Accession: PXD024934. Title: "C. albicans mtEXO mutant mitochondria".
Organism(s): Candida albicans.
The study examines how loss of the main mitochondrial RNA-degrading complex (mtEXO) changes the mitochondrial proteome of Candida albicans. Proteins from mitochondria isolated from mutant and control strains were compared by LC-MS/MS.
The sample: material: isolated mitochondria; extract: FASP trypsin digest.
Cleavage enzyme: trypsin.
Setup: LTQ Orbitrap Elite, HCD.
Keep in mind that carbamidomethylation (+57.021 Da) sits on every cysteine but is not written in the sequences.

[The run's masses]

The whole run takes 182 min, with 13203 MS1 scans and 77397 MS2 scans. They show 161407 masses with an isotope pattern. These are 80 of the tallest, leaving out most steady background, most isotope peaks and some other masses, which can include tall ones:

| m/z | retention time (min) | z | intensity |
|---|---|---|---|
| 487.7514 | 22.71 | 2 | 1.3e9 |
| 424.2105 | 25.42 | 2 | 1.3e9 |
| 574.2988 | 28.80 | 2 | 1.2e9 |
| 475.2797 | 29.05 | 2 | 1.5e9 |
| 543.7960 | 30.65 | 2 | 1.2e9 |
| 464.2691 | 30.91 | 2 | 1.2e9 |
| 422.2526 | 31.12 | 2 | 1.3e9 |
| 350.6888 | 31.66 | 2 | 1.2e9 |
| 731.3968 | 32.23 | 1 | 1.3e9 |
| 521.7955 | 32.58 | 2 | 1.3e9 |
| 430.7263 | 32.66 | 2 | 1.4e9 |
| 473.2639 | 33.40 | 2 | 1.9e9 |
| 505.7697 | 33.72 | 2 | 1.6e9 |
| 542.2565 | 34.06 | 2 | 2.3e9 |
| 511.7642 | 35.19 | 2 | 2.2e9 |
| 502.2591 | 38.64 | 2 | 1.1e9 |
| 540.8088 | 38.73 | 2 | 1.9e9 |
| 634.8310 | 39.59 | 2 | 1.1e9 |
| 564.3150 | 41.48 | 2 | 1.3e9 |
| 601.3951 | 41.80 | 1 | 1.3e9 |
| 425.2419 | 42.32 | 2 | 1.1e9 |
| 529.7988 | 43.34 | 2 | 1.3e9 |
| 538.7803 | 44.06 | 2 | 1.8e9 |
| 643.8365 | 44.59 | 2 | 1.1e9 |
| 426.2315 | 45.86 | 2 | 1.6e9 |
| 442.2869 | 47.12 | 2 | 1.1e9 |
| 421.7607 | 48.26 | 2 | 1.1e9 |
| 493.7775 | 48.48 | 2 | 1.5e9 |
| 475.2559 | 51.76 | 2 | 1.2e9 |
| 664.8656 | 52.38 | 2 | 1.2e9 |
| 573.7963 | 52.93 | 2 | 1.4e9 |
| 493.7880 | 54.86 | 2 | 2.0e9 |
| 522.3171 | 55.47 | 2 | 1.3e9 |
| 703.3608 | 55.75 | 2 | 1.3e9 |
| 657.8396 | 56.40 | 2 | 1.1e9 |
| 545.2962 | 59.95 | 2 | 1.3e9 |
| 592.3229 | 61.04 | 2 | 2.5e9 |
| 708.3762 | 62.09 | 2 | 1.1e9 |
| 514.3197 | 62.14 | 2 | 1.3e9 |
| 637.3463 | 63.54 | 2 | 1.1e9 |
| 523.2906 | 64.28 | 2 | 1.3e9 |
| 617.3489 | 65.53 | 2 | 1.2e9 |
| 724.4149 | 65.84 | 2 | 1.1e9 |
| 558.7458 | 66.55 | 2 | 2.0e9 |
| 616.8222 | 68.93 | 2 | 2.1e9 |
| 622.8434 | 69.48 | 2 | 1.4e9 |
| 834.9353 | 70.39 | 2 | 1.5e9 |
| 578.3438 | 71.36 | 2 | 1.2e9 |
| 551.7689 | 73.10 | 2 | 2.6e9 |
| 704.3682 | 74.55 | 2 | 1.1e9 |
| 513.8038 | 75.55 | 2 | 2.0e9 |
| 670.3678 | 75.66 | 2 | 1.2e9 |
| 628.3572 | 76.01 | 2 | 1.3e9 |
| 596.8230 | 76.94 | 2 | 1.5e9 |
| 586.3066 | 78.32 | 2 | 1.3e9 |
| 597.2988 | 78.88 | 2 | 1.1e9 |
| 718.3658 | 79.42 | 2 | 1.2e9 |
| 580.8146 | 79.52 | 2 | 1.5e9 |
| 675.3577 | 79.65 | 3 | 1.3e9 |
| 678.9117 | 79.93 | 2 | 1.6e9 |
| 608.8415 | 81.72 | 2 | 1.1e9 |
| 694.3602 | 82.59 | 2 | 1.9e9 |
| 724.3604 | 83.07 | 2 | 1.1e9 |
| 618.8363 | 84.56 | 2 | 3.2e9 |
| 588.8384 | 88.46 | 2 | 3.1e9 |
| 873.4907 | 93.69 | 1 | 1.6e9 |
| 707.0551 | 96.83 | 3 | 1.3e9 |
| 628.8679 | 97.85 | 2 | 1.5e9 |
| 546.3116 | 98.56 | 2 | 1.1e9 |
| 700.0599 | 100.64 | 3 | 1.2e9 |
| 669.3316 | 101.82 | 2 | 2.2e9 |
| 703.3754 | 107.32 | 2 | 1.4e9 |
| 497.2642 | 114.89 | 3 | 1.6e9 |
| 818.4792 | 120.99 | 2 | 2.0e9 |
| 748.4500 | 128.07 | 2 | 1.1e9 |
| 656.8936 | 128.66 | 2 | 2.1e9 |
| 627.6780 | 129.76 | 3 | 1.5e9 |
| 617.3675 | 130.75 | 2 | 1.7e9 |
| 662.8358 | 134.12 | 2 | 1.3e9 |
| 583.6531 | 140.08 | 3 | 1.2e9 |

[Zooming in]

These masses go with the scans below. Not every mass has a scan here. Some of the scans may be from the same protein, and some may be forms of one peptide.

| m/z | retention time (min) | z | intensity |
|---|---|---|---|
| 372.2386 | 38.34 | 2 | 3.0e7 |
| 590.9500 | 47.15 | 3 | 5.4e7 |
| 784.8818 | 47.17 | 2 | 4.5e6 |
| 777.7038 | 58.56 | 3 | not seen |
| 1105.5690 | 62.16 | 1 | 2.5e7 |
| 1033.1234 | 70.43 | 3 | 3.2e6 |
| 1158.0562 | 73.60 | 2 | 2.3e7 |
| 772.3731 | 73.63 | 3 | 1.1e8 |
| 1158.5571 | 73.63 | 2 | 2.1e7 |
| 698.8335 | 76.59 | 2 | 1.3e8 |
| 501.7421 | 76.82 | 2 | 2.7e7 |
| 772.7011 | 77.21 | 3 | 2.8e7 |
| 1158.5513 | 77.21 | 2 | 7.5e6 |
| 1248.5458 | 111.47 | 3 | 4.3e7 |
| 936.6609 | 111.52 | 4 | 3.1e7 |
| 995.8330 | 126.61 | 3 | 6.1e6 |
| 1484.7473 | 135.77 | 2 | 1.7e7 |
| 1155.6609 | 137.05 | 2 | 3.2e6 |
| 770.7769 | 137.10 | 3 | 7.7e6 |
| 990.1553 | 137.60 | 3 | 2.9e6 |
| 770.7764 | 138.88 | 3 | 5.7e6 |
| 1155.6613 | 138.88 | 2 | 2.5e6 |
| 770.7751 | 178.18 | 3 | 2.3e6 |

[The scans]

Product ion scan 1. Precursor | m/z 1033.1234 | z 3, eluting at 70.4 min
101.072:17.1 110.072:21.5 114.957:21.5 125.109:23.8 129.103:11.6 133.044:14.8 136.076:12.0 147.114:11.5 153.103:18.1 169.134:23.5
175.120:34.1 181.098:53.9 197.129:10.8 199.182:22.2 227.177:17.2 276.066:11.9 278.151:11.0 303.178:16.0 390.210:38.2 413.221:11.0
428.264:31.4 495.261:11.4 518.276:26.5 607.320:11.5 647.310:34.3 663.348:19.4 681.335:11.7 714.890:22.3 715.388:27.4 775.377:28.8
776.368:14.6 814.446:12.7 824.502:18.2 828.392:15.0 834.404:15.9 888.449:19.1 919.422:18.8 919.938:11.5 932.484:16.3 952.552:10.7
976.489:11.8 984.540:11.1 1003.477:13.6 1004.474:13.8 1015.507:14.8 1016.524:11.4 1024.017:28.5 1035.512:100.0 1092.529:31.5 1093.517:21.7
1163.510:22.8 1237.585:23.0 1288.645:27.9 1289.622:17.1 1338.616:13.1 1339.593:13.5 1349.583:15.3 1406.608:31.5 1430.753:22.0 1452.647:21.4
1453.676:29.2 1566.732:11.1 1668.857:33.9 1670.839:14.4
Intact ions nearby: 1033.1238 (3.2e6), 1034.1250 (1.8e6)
Best hit: LLENHPLDCPVCDQGGECDLQEQSQR
Confidence in the match: confident
Source protein: NADH-ubiquinone oxidoreductase 78 kDa subunit, mitochondrial (CAALFM_CR10140WA, A0A1D8PU51)
Fragment assignments:
101.072  immonium Q
110.072  immonium H
133.044  immonium C(cam)
175.120  y1
199.182  a2
227.177  b2
303.178  y2
390.210  y3
518.276  y4
607.320  b5
647.310  y5
775.377  y6
888.449  y7
932.484  b8
1003.477  y8
1004.474  y8 isotope
1092.529  b9
1163.510  y9
1288.645  b11
1349.583  y11
1406.608  y12

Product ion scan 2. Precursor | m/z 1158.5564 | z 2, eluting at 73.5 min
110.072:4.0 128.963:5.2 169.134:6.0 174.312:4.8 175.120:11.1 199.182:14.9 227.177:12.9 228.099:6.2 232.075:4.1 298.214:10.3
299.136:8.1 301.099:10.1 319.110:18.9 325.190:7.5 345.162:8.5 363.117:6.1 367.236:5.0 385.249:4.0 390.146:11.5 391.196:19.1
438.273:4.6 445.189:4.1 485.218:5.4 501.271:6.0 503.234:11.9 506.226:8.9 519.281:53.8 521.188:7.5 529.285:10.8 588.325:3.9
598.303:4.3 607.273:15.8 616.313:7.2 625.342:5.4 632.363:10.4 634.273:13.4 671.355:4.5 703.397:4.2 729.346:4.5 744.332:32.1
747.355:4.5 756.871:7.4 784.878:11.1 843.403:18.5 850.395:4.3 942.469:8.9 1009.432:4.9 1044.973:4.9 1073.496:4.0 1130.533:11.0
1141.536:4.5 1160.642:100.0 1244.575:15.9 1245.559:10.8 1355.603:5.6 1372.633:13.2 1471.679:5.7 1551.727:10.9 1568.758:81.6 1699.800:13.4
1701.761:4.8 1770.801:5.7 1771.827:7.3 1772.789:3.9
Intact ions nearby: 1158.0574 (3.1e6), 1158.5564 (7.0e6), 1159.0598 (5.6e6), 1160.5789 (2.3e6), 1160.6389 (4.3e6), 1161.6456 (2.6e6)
Best hit: LIASCAMPVQNGMVVHTDSER with an M+1 precursor
Confidence in the match: confident
Source protein: NADH-ubiquinone oxidoreductase 78 kDa subunit, mitochondrial (CAALFM_CR10140WA, A0A1D8PU51)
Fragment assignments:
110.072  immonium H
175.120  y1
199.182  a2
227.177  b2
232.075  int CA
298.214  b3
301.099  int ASC-H2O
319.110  int ASC
325.190  int PVQ
363.117  int CAM
367.236  b4-H2O
385.249  b4
390.146  int ASCA
391.196  y3
506.226  y4
598.303  b6-H2O
607.273  y5
616.313  b6
729.346  b7-H2O
744.332  y6
747.355  b7
784.878  y14 2+
843.403  y7
850.395  y15 2+
942.469  y8
1044.973  y19 2+
1130.533  y10
1244.575  y11
1355.603  y12-NH3
1372.633  y12
1551.727  y14-NH3
1568.758  y14
1699.800  y15

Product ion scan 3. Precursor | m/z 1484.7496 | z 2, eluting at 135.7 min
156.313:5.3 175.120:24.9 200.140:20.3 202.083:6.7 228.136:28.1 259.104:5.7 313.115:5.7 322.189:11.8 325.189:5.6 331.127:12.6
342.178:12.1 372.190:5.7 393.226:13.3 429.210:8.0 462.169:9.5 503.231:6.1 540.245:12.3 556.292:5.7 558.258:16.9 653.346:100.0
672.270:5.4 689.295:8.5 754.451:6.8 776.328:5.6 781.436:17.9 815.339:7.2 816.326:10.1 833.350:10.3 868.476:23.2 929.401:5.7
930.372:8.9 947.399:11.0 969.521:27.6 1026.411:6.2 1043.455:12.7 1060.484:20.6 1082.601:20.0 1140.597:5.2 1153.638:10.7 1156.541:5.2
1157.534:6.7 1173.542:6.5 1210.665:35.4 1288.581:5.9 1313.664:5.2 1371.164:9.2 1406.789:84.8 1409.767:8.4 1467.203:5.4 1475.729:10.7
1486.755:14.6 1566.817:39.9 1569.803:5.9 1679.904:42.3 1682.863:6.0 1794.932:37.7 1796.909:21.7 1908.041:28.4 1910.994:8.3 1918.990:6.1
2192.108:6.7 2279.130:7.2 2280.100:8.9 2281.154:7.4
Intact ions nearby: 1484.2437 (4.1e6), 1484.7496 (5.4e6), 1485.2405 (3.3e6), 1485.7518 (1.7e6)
Best hit: NINSEMSGNIIDLCPVGALTSKPYAFR with an M+1 precursor
Confidence in the match: confident
Source protein: NADH-ubiquinone oxidoreductase 78 kDa subunit, mitochondrial (CAALFM_CR10140WA, A0A1D8PU51)
Fragment assignments:
175.120  y1
200.140  a2
202.083  int NS
228.136  b2
259.104  int SGN
313.115  int NSE-H2O
322.189  y2
325.189  int PVGA
331.127  int NSE
342.178  b3
372.190  int SGNI
393.226  y3
429.210  b4
462.169  int NSEM
540.245  b5-H2O
556.292  y4
558.258  b5
653.346  y5
672.270  b6-NH3
689.295  b6
776.328  b7
781.436  y6
815.339  b8-H2O
816.326  b8-NH3
833.350  b8
868.476  y7
930.372  b9-NH3
947.399  b9
969.521  y8
1043.455  b10-NH3
1060.484  b10
1082.601  y9
1153.638  y10
1156.541  b11-NH3
1210.665  y11
1288.581  b12
1313.664  y24 2+
1406.789  y13
1475.729  p-NH3 2+
1566.817  y14
1679.904  y15
1794.932  y16
1908.041  y17

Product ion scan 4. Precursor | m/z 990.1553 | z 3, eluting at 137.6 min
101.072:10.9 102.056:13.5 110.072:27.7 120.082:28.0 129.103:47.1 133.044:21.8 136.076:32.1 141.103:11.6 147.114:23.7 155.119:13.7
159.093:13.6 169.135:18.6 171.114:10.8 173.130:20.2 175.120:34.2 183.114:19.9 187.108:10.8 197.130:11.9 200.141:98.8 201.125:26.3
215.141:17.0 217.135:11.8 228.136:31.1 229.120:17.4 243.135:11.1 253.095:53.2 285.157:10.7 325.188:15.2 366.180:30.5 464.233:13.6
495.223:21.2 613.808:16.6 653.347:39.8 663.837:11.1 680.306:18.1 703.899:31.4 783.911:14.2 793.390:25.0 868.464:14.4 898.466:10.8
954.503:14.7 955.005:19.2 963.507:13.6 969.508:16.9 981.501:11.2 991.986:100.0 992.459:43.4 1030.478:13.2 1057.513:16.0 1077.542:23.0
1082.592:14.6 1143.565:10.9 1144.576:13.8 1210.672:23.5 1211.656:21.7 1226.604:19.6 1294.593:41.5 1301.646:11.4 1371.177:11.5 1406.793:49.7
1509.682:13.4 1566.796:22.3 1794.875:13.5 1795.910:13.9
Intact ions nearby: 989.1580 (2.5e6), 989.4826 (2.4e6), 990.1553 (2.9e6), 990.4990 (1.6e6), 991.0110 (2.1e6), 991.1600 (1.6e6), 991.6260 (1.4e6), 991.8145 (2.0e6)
Best hit: unidentified

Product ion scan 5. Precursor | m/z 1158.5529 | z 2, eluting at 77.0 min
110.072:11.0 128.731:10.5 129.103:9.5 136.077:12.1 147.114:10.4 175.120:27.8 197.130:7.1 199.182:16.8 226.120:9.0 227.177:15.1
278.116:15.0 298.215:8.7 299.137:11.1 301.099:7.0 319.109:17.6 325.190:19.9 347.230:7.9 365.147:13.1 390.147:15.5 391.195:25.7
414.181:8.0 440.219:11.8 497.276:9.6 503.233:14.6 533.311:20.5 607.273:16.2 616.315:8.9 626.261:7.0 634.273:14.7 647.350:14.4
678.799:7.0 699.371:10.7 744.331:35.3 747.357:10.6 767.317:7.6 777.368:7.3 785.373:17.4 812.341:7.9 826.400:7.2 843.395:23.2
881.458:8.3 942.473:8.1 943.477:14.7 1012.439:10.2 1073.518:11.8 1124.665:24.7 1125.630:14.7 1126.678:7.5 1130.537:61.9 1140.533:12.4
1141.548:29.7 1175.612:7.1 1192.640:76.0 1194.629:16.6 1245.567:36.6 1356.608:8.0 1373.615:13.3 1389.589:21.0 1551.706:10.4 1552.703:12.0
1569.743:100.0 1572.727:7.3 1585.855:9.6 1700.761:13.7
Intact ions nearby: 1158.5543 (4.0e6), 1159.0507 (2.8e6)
Best hit: LIASCAMPVQN[Deamidated]GMVVHTDSER
Confidence in the match: confident
Source protein: NADH-ubiquinone oxidoreductase 78 kDa subunit, mitochondrial (CAALFM_CR10140WA, A0A1D8PU51)
Fragment assignments:
110.072  immonium H
175.120  y1
197.130  int PV
199.182  a2
227.177  b2
298.215  b3
301.099  int ASC-H2O
319.109  int ASC
325.190  int PVQ
390.147  int ASCA
391.195  y3
440.219  int PVQN[Deamidated]
607.273  y5
616.315  b6
678.799  y12-NH3 2+
744.331  y6
747.357  b7
785.373  y14 2+
826.400  b8-H2O
843.395  y7
942.473  y8
943.477  b9
1073.518  y9
1130.537  y10
1245.567  y11
1356.608  b13-H2O
1373.615  y12
1552.703  y14-NH3
1569.743  y14
1700.761  y15

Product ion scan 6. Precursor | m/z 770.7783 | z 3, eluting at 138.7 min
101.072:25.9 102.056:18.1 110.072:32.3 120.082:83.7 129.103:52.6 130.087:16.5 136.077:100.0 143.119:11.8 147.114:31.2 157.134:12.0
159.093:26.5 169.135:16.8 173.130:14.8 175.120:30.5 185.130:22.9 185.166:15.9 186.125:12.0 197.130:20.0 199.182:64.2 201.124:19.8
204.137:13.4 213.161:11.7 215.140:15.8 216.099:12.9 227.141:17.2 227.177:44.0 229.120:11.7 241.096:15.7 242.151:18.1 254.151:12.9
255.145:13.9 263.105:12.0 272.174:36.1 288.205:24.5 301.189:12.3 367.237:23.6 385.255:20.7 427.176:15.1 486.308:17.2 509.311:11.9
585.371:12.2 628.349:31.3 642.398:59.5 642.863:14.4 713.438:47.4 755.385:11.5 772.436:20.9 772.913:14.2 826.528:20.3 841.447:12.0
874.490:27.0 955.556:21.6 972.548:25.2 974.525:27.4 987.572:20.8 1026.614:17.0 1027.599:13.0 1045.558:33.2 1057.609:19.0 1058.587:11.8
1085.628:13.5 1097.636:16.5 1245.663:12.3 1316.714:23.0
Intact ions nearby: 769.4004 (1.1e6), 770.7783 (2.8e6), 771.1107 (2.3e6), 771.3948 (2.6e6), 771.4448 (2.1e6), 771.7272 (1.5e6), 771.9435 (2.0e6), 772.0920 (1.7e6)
Best hit: KVSIEAGSSIIQAAELAGVTIPR
Confidence in the match: confident
Source protein: NADH-ubiquinone oxidoreductase 78 kDa subunit, mitochondrial (CAALFM_CR10140WA, A0A1D8PU51)
Fragment assignments:
101.072  immonium Q
102.056  immonium E
175.120  y1
216.099  int AGS
242.151  int LAG
255.145  y2-NH3
272.174  y2
385.255  y3
486.308  y4
585.371  y5
642.398  y6
642.863  b13 2+
713.438  y7
755.385  b8-NH3
772.436  b8
826.528  y8
841.447  b9-H2O
955.556  y9
972.548  b10
1026.614  y10
1085.628  b11
1097.636  y11

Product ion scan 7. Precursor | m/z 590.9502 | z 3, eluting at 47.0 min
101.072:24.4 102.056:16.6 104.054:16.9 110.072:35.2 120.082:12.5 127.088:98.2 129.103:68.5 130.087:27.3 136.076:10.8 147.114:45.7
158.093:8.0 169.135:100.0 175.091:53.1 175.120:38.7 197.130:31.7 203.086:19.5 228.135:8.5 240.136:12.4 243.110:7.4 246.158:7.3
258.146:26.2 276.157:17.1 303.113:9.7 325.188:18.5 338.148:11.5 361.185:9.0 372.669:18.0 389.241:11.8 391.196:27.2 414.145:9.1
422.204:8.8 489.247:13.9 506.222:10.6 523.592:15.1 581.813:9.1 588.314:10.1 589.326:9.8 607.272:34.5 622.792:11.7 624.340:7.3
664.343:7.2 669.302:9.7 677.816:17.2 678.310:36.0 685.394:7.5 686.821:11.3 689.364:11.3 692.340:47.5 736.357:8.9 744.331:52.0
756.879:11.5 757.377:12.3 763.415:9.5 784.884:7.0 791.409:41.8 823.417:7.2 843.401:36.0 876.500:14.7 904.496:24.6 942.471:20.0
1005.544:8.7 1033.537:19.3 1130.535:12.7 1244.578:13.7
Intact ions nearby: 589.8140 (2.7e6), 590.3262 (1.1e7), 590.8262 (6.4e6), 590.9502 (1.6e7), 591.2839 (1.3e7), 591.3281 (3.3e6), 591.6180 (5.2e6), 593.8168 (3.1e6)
Against scan 5, this peptide measures about 545.26 Da lighter. Recurring here: that scan's y1, y3, y5, y6, y7, y8 and y10.
Best hit: AMPVQNGMVVHTDSER
Confidence in the match: confident
Source protein: NADH-ubiquinone oxidoreductase 78 kDa subunit, mitochondrial (CAALFM_CR10140WA, A0A1D8PU51)
Fragment assignments:
101.072  immonium Q
102.056  immonium E
104.054  immonium M
110.072  immonium H
158.093  y1-NH3
175.091  a2
175.120  y1
203.086  b2
303.113  int NGM
325.188  int PVQ
372.669  y6 2+
391.196  y3
422.204  y7 2+
506.222  y4
523.592  y14 3+
607.272  y5
622.792  y11 2+
677.816  y12-H2O 2+
678.310  y12-NH3 2+
686.821  y12 2+
736.357  y13 2+
744.331  y6
784.884  y14 2+
843.401  y7
942.471  y8
1130.535  y10
1244.578  y11

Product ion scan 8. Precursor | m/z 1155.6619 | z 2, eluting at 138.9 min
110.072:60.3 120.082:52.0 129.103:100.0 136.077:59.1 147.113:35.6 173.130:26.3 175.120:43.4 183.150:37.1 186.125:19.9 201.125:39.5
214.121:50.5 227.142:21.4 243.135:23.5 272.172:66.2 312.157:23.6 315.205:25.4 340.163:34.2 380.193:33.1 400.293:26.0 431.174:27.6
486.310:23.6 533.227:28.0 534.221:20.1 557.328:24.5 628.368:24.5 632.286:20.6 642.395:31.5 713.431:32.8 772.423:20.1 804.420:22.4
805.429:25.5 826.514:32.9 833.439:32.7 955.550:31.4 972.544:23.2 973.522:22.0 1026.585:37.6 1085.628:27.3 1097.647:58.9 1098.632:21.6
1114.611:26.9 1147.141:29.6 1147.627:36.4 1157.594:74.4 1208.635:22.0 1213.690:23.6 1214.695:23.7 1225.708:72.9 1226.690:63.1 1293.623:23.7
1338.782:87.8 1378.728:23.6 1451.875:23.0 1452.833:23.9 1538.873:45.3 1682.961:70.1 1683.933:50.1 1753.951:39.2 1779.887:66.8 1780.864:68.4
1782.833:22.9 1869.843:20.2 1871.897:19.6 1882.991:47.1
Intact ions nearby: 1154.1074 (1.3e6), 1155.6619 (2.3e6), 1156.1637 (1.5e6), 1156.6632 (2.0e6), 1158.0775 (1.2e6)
The same neutral mass as scan 6, at another charge and at about the same time. Shared peaks include that scan's y1, y2, y4, y6, y7, y8, y9 and y11.
Best hit: KVSIEAGSSIIQAAELAGVTIPR
Confidence in the match: confident
Source protein: NADH-ubiquinone oxidoreductase 78 kDa subunit, mitochondrial (CAALFM_CR10140WA, A0A1D8PU51)
Fragment assignments:
175.120  y1
272.172  y2
315.205  b3
486.310  y4
557.328  b5
628.368  b6
642.395  y6
713.431  y7
772.423  b8
826.514  y8
955.550  y9
972.544  b10
1026.585  y10
1085.628  b11
1097.647  y11
1147.141  p-NH3 2+
1213.690  b12
1214.695  b12 isotope
1225.708  y12
1338.782  y13
1451.875  y14
1538.873  y15
1682.961  y17
1753.951  y18
1882.991  y19

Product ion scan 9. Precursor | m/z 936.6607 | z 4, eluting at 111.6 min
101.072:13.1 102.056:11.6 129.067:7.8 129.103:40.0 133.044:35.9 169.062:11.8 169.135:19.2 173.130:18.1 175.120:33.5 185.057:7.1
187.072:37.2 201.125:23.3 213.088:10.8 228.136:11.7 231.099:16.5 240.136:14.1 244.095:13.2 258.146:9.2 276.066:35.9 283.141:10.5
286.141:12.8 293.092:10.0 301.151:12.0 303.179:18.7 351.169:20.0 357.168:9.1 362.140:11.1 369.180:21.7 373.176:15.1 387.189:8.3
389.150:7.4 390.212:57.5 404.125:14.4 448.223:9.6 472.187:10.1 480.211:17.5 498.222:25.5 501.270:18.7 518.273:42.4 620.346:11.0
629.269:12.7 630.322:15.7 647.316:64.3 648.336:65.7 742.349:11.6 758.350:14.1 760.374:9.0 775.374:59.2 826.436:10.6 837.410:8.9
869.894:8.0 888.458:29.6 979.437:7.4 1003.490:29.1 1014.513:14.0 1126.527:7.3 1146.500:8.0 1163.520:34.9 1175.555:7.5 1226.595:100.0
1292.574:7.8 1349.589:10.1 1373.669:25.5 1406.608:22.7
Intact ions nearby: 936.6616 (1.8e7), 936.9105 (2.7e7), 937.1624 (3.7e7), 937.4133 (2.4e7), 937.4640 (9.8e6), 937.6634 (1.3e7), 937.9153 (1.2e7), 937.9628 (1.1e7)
Against scan 1, the neutral mass is about 646.27 Da heavier. Recurring here: scan 1's y4, y5, y6, y7, y8, y9, y11 and y12.
Best hit: EGVTEMLLENHPLDCPVCDQGGECDLQEQSQR
Confidence in the match: confident
Source protein: NADH-ubiquinone oxidoreductase 78 kDa subunit, mitochondrial (CAALFM_CR10140WA, A0A1D8PU51)
Fragment assignments:
101.072  immonium Q
102.056  a1
133.044  immonium C(cam)
169.062  b2-H2O
175.120  y1
187.072  b2
213.088  int TE-H2O
231.099  int TE
244.095  int EN
258.146  a3
276.066  int DC
286.141  b3
303.179  y2
362.140  int TEM
369.180  b4-H2O
387.189  b4
389.150  int LDC
390.212  y3
404.125  int CDQ
472.187  int DCPV
498.222  b5-H2O
518.273  y4
629.269  b6-H2O
647.316  y5
742.349  b7-H2O
758.350  y6-NH3
775.374  y6
869.894  b15 2+
888.458  y7
1003.490  y8
1146.500  y9-NH3
1163.520  y9
1292.574  y10
1349.589  y11
1406.608  y12
Likely also present: SIGDKFPDSTPYIFMR [z=2] - b2 201.125, b4 373.176, b5 501.270, b6 648.336, y6 826.436, y8 1014.513, y10 1226.595, y11 1373.669

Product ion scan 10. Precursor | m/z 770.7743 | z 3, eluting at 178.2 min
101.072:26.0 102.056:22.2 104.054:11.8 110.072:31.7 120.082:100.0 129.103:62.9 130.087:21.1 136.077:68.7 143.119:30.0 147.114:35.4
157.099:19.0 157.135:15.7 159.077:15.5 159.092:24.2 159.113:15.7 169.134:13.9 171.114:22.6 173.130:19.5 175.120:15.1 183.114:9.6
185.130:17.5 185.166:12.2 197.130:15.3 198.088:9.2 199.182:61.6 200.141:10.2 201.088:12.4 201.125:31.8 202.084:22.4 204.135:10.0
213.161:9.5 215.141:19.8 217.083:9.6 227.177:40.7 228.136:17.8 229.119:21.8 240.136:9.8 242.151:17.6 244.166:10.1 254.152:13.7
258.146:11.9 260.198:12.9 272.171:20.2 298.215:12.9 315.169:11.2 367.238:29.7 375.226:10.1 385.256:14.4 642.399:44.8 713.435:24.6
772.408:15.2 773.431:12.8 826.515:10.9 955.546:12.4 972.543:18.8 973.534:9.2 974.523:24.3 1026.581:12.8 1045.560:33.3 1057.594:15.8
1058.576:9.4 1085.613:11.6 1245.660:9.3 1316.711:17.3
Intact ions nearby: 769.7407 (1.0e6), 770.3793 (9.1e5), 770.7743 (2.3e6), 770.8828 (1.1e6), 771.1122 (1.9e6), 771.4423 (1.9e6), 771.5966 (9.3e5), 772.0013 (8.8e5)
The same neutral mass as scan 8, at another charge, but 39 min later. Shared peaks include that scan's b11, y1, y2, y6, y7, y8, y9 and y10.
Best hit: KVSIEAGSSIIQAAELAGVTIPR
Confidence in the match: fairly confident
Source protein: NADH-ubiquinone oxidoreductase 78 kDa subunit, mitochondrial (CAALFM_CR10140WA, A0A1D8PU51)
Fragment assignments:
101.072  immonium Q
102.056  immonium E
175.120  y1
272.171  y2
385.256  y3
642.399  y6
713.435  y7
772.408  b8
826.515  y8
955.546  y9
972.543  b10
1026.581  y10
1085.613  b11

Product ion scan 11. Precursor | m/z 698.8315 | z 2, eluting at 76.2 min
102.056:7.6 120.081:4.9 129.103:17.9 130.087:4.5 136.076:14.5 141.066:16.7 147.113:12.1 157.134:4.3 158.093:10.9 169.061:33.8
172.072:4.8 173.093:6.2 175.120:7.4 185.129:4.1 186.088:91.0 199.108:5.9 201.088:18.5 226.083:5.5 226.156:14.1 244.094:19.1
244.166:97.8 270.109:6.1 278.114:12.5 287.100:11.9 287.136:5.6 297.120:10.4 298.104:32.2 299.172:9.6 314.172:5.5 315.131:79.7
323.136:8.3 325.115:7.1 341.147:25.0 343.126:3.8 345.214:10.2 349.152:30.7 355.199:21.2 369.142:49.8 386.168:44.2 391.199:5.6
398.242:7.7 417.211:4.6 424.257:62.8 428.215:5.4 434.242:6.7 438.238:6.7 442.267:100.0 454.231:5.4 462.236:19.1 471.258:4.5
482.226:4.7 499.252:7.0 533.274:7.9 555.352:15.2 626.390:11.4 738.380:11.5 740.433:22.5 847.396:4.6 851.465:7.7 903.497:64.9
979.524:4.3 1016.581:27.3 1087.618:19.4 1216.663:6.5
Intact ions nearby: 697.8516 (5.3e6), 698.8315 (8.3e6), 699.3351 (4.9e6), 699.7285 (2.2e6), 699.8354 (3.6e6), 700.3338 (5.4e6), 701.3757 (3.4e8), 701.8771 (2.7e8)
Best hit: GNDMQIGTYIER
Confidence in the match: fairly confident
Source protein: NADH-ubiquinone oxidoreductase 78 kDa subunit, mitochondrial (CAALFM_CR10140WA, A0A1D8PU51)
Fragment assignments:
102.056  immonium E
136.076  immonium Y
158.093  y1-NH3
172.072  b2
175.120  y1
287.100  b3
287.136  y2-NH3
738.380  y6
851.465  y7
979.524  y8

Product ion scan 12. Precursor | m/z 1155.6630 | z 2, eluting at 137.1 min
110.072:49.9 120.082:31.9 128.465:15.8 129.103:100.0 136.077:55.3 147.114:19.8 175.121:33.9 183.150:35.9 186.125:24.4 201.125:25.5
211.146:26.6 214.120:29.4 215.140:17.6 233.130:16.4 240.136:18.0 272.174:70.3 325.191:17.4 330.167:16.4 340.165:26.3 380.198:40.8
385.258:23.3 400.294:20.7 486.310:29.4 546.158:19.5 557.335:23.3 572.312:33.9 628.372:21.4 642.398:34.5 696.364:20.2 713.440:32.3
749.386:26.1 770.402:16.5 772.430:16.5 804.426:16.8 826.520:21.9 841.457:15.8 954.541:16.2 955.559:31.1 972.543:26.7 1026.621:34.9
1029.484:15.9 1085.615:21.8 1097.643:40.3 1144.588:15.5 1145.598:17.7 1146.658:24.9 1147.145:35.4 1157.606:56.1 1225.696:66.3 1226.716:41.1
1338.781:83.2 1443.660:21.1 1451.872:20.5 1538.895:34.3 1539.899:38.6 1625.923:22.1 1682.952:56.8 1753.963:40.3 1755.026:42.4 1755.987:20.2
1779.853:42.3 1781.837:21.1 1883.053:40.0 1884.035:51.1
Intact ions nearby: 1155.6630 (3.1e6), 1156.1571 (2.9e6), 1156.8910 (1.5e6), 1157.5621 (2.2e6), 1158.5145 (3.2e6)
The same neutral mass as scan 6, at another charge, but 2 min earlier. Shared peaks include that scan's y3, y4, y6, y7, y8, y9, y10 and y11.
Best hit: KVSIEAGSSIIQAAELAGVTIPR
Confidence in the match: confident
Source protein: NADH-ubiquinone oxidoreductase 78 kDa subunit, mitochondrial (CAALFM_CR10140WA, A0A1D8PU51)
Fragment assignments:
175.121  y1
201.125  int SI
211.146  b2-NH3
215.140  int TI
272.174  y2
330.167  int SIE
385.258  y3
486.310  y4
557.335  b5
628.372  b6
642.398  y6
713.440  y7
772.430  b8
826.520  y8
841.457  b9-H2O
954.541  b10-H2O
955.559  y9
972.543  b10
1026.621  y10
1085.615  b11
1097.643  y11
1146.658  p-H2O 2+
1147.145  p-NH3 2+
1225.696  y12
1338.781  y13
1451.872  y14
1538.895  y15
1539.899  y15 isotope
1625.923  y16
1682.952  y17
1753.963  y18
1883.053  y19

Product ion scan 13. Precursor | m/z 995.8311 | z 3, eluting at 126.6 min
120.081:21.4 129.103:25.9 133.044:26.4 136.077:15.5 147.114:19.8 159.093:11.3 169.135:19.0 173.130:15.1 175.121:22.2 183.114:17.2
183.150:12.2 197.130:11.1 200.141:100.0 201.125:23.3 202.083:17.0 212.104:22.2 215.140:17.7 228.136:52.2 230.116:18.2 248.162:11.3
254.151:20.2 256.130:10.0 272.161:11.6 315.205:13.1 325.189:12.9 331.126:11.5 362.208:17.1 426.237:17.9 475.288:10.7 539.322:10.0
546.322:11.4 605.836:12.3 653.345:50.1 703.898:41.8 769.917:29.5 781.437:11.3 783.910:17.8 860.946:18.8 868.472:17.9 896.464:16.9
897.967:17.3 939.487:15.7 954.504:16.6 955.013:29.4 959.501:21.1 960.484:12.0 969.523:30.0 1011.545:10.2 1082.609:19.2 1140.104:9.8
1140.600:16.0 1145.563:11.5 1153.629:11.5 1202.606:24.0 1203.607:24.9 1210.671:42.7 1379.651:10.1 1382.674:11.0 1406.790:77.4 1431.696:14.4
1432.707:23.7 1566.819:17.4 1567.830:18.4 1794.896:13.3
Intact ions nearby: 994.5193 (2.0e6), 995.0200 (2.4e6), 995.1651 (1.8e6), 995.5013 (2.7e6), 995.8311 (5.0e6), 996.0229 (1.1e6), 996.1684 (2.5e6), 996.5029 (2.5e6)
Best hit: NINSEM[Oxidation]SGNIIDLCPVGALTSKPYAFR with an M+2 precursor
Confidence in the match: leaning
Alternative assignments: NIN[Deamidated]SEM[Oxidation]SGNIIDLCPVGALTSKPYAFR with an M+1 precursor, doubtful; NINSEM[Oxidation]SGN[Deamidated]IIDLCPVGALTSKPYAFR with an M+1 precursor, doubtful
Source protein: NADH-ubiquinone oxidoreductase 78 kDa subunit, mitochondrial (CAALFM_CR10140WA, A0A1D8PU51)
Fragment assignments under the best match:
120.081  immonium F
133.044  immonium C(cam)
136.077  immonium Y
169.135  int PV-CO
175.121  y1
197.130  int PV
200.141  a2
202.083  int NS
215.140  int LT
228.136  b2
254.151  int PVG
325.189  int PVGA
331.126  int NSE
539.322  int PVGALT
605.836  y11 2+
653.345  y5
703.898  y13 2+
781.437  y6
783.910  y14 2+
868.472  y7
897.967  y16 2+
954.504  y17 2+
955.013  y17 2+ isotope
969.523  y8
1082.609  y9
1140.104  y21 2+
1140.600  y21 2+ isotope
1153.629  y10
1210.671  y11
1406.790  y13
1566.819  y14
1567.830  y14 isotope

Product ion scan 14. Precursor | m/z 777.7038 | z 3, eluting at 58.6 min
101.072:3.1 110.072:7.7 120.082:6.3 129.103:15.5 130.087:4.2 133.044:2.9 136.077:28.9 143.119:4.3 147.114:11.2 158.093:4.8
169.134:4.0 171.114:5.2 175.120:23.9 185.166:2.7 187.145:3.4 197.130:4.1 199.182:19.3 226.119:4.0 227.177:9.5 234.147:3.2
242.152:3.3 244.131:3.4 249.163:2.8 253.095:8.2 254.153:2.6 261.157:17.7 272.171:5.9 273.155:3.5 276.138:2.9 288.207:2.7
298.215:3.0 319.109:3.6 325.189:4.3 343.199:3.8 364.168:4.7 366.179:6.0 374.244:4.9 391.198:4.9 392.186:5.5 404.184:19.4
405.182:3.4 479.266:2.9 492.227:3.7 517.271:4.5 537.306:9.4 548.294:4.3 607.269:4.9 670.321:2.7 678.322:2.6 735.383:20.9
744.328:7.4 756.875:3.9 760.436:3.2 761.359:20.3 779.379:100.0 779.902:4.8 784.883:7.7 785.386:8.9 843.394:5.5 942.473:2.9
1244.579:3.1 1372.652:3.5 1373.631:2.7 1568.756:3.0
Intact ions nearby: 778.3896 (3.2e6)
Relative to scan 5, the neutral mass is about 15.00 Da heavier. Recurring here: scan 5's b2, b3, y1, y3, y5, y6, y7 and y8.
Best hit: LIASCAM[Oxidation]PVQNGMVVHTDSER
Confidence in the match: confident
Source protein: NADH-ubiquinone oxidoreductase 78 kDa subunit, mitochondrial (CAALFM_CR10140WA, A0A1D8PU51)
Fragment assignments:
101.072  immonium Q
110.072  immonium H
133.044  immonium C(cam)
158.093  y1-NH3
175.120  y1
199.182  a2
227.177  b2
298.215  b3
319.109  int ASC
325.189  int PVQ
391.198  y3
607.269  y5
744.328  y6
784.883  y14 2+
785.386  y14 2+ isotope
843.394  y7
942.473  y8
1244.579  y11
1372.652  y12
1568.756  y14

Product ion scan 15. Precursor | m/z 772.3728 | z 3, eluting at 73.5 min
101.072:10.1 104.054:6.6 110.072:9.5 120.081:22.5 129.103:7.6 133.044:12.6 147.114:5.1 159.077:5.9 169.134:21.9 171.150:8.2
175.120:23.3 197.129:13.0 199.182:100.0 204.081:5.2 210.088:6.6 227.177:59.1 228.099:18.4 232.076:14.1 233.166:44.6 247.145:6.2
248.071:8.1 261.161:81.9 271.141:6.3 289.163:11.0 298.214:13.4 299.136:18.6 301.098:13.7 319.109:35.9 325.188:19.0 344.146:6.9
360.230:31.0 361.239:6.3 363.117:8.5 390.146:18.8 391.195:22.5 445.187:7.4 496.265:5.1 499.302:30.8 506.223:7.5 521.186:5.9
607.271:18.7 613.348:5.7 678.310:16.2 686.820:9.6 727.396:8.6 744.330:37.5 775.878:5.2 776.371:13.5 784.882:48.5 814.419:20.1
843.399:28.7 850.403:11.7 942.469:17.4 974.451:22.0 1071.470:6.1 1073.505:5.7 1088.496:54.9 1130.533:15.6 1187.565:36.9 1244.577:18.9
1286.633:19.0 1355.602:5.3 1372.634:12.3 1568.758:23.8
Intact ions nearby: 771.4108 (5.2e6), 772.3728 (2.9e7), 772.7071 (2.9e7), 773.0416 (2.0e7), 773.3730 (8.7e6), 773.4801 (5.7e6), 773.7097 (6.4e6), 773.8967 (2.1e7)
Relative to scan 5, this peptide measures about 0.99 Da lighter. The peaks in common include scan 5's y1, y3, y5, y6, y7, y8, y9 and y10. Shifted by that mass, divided by the ion's charge: that scan's y11 to 1244.577, y12 to 1372.634, y14 to 1568.758, y14 2+ to 784.882.
Best hit: LIASCAMPVQNGMVVHTDSER
Confidence in the match: confident
Source protein: NADH-ubiquinone oxidoreductase 78 kDa subunit, mitochondrial (CAALFM_CR10140WA, A0A1D8PU51)
Fragment assignments:
101.072  immonium Q
104.054  immonium M
110.072  immonium H
133.044  immonium C(cam)
159.077  int AS
169.134  int PV-CO
175.120  y1
197.129  int PV
199.182  a2
204.081  int CA-CO
227.177  b2
232.076  int CA
248.071  int SC
298.214  b3
301.098  int ASC-H2O
319.109  int ASC
325.188  int PVQ
363.117  int CAM
390.146  int ASCA
391.195  y3
506.223  y4
607.271  y5
678.310  y12-NH3 2+
686.820  y12 2+
744.330  y6
775.878  y14-H2O 2+
776.371  y14-NH3 2+
784.882  y14 2+
843.399  y7
850.403  y15 2+
942.469  y8
1073.505  y9
1130.533  y10
1244.577  y11
1355.602  y12-NH3
1372.634  y12
1568.758  y14

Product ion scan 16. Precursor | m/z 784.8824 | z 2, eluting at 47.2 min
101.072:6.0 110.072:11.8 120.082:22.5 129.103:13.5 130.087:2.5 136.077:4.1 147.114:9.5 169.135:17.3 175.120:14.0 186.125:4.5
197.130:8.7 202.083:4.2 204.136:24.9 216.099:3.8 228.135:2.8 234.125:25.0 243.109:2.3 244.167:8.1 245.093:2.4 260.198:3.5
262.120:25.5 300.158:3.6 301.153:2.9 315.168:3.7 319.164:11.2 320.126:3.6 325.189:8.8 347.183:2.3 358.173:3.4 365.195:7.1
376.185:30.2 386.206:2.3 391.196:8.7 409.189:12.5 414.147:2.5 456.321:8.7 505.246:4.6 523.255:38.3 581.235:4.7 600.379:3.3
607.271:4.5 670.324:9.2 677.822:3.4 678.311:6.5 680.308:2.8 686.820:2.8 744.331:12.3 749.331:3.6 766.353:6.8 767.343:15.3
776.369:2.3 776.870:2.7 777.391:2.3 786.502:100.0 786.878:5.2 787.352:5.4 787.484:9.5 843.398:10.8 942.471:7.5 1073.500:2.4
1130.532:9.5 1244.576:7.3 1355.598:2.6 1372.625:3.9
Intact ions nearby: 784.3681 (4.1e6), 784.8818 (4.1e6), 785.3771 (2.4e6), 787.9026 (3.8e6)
Compared with scan 7, this peptide measures about 202.08 Da lighter. The two peak together, so the shorter may have broken off the longer in the ion source. Recurring here: that scan's y3, y5, y6, y7, y8, y10, y11 and y12 2+.
Best hit: PVQNGMVVHTDSER
Confidence in the match: confident
Source protein: NADH-ubiquinone oxidoreductase 78 kDa subunit, mitochondrial (CAALFM_CR10140WA, A0A1D8PU51)
Fragment assignments:
101.072  immonium Q
110.072  immonium H
169.135  a2
175.120  y1
197.130  b2
325.189  b3
391.196  y3
607.271  y5
677.822  y12-H2O 2+
678.311  y12-NH3 2+
686.820  y12 2+
744.331  y6
776.369  p-NH3 2+
776.870  p-NH3 2+ isotope
843.398  y7
942.471  y8
1073.500  y9
1130.532  y10
1244.576  y11
1355.598  y12-NH3
1372.625  y12

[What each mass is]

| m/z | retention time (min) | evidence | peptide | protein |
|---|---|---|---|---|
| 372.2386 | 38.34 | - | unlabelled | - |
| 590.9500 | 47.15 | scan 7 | AMPVQNGMVVHTDSER | CAALFM_CR10140WA |
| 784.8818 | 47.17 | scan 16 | PVQNGMVVHTDSER | CAALFM_CR10140WA |
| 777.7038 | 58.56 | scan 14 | LIASCAM[Oxidation]PVQNGMVVHTDSER | CAALFM_CR10140WA |
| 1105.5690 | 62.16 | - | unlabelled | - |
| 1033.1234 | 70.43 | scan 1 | LLENHPLDCPVCDQGGECDLQEQSQR | CAALFM_CR10140WA |
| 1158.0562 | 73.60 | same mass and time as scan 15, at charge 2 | LIASCAMPVQNGMVVHTDSER | CAALFM_CR10140WA |
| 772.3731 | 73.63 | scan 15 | LIASCAMPVQNGMVVHTDSER | CAALFM_CR10140WA |
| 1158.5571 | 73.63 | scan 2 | LIASCAMPVQNGMVVHTDSER with an M+1 precursor | CAALFM_CR10140WA |
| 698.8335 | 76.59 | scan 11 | GNDMQIGTYIER | CAALFM_CR10140WA |
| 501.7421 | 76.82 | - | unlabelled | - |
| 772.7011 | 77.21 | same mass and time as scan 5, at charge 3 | LIASCAMPVQN[Deamidated]GMVVHTDSER | CAALFM_CR10140WA |
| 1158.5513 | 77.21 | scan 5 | LIASCAMPVQN[Deamidated]GMVVHTDSER | CAALFM_CR10140WA |
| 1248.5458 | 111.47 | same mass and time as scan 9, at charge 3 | EGVTEMLLENHPLDCPVCDQGGECDLQEQSQR | CAALFM_CR10140WA |
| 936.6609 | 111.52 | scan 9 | EGVTEMLLENHPLDCPVCDQGGECDLQEQSQR | CAALFM_CR10140WA |
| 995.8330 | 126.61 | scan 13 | NINSEM[Oxidation]SGNIIDLCPVGALTSKPYAFR with an M+2 precursor (uncertain) | CAALFM_CR10140WA |
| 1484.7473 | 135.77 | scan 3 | NINSEMSGNIIDLCPVGALTSKPYAFR with an M+1 precursor | CAALFM_CR10140WA |
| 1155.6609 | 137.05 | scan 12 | KVSIEAGSSIIQAAELAGVTIPR | CAALFM_CR10140WA |
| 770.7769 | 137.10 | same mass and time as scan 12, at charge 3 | KVSIEAGSSIIQAAELAGVTIPR | CAALFM_CR10140WA |
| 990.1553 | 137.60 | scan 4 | unlabelled | - |
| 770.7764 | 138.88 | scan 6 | KVSIEAGSSIIQAAELAGVTIPR | CAALFM_CR10140WA |
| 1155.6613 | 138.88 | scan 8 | KVSIEAGSSIIQAAELAGVTIPR | CAALFM_CR10140WA |
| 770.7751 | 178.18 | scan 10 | KVSIEAGSSIIQAAELAGVTIPR | CAALFM_CR10140WA |

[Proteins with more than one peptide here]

- Scans 1, 2, 3, 5, 6, 7, 8, 9, 10, 11, 12, 13, 14, 15 and 16: 8 peptides of NADH-ubiquinone oxidoreductase 78 kDa subunit, mitochondrial (CAALFM_CR10140WA, A0A1D8PU51). These scans cover residues 34-56, 82-102, 108-139 and 197-235 of its 720 residues.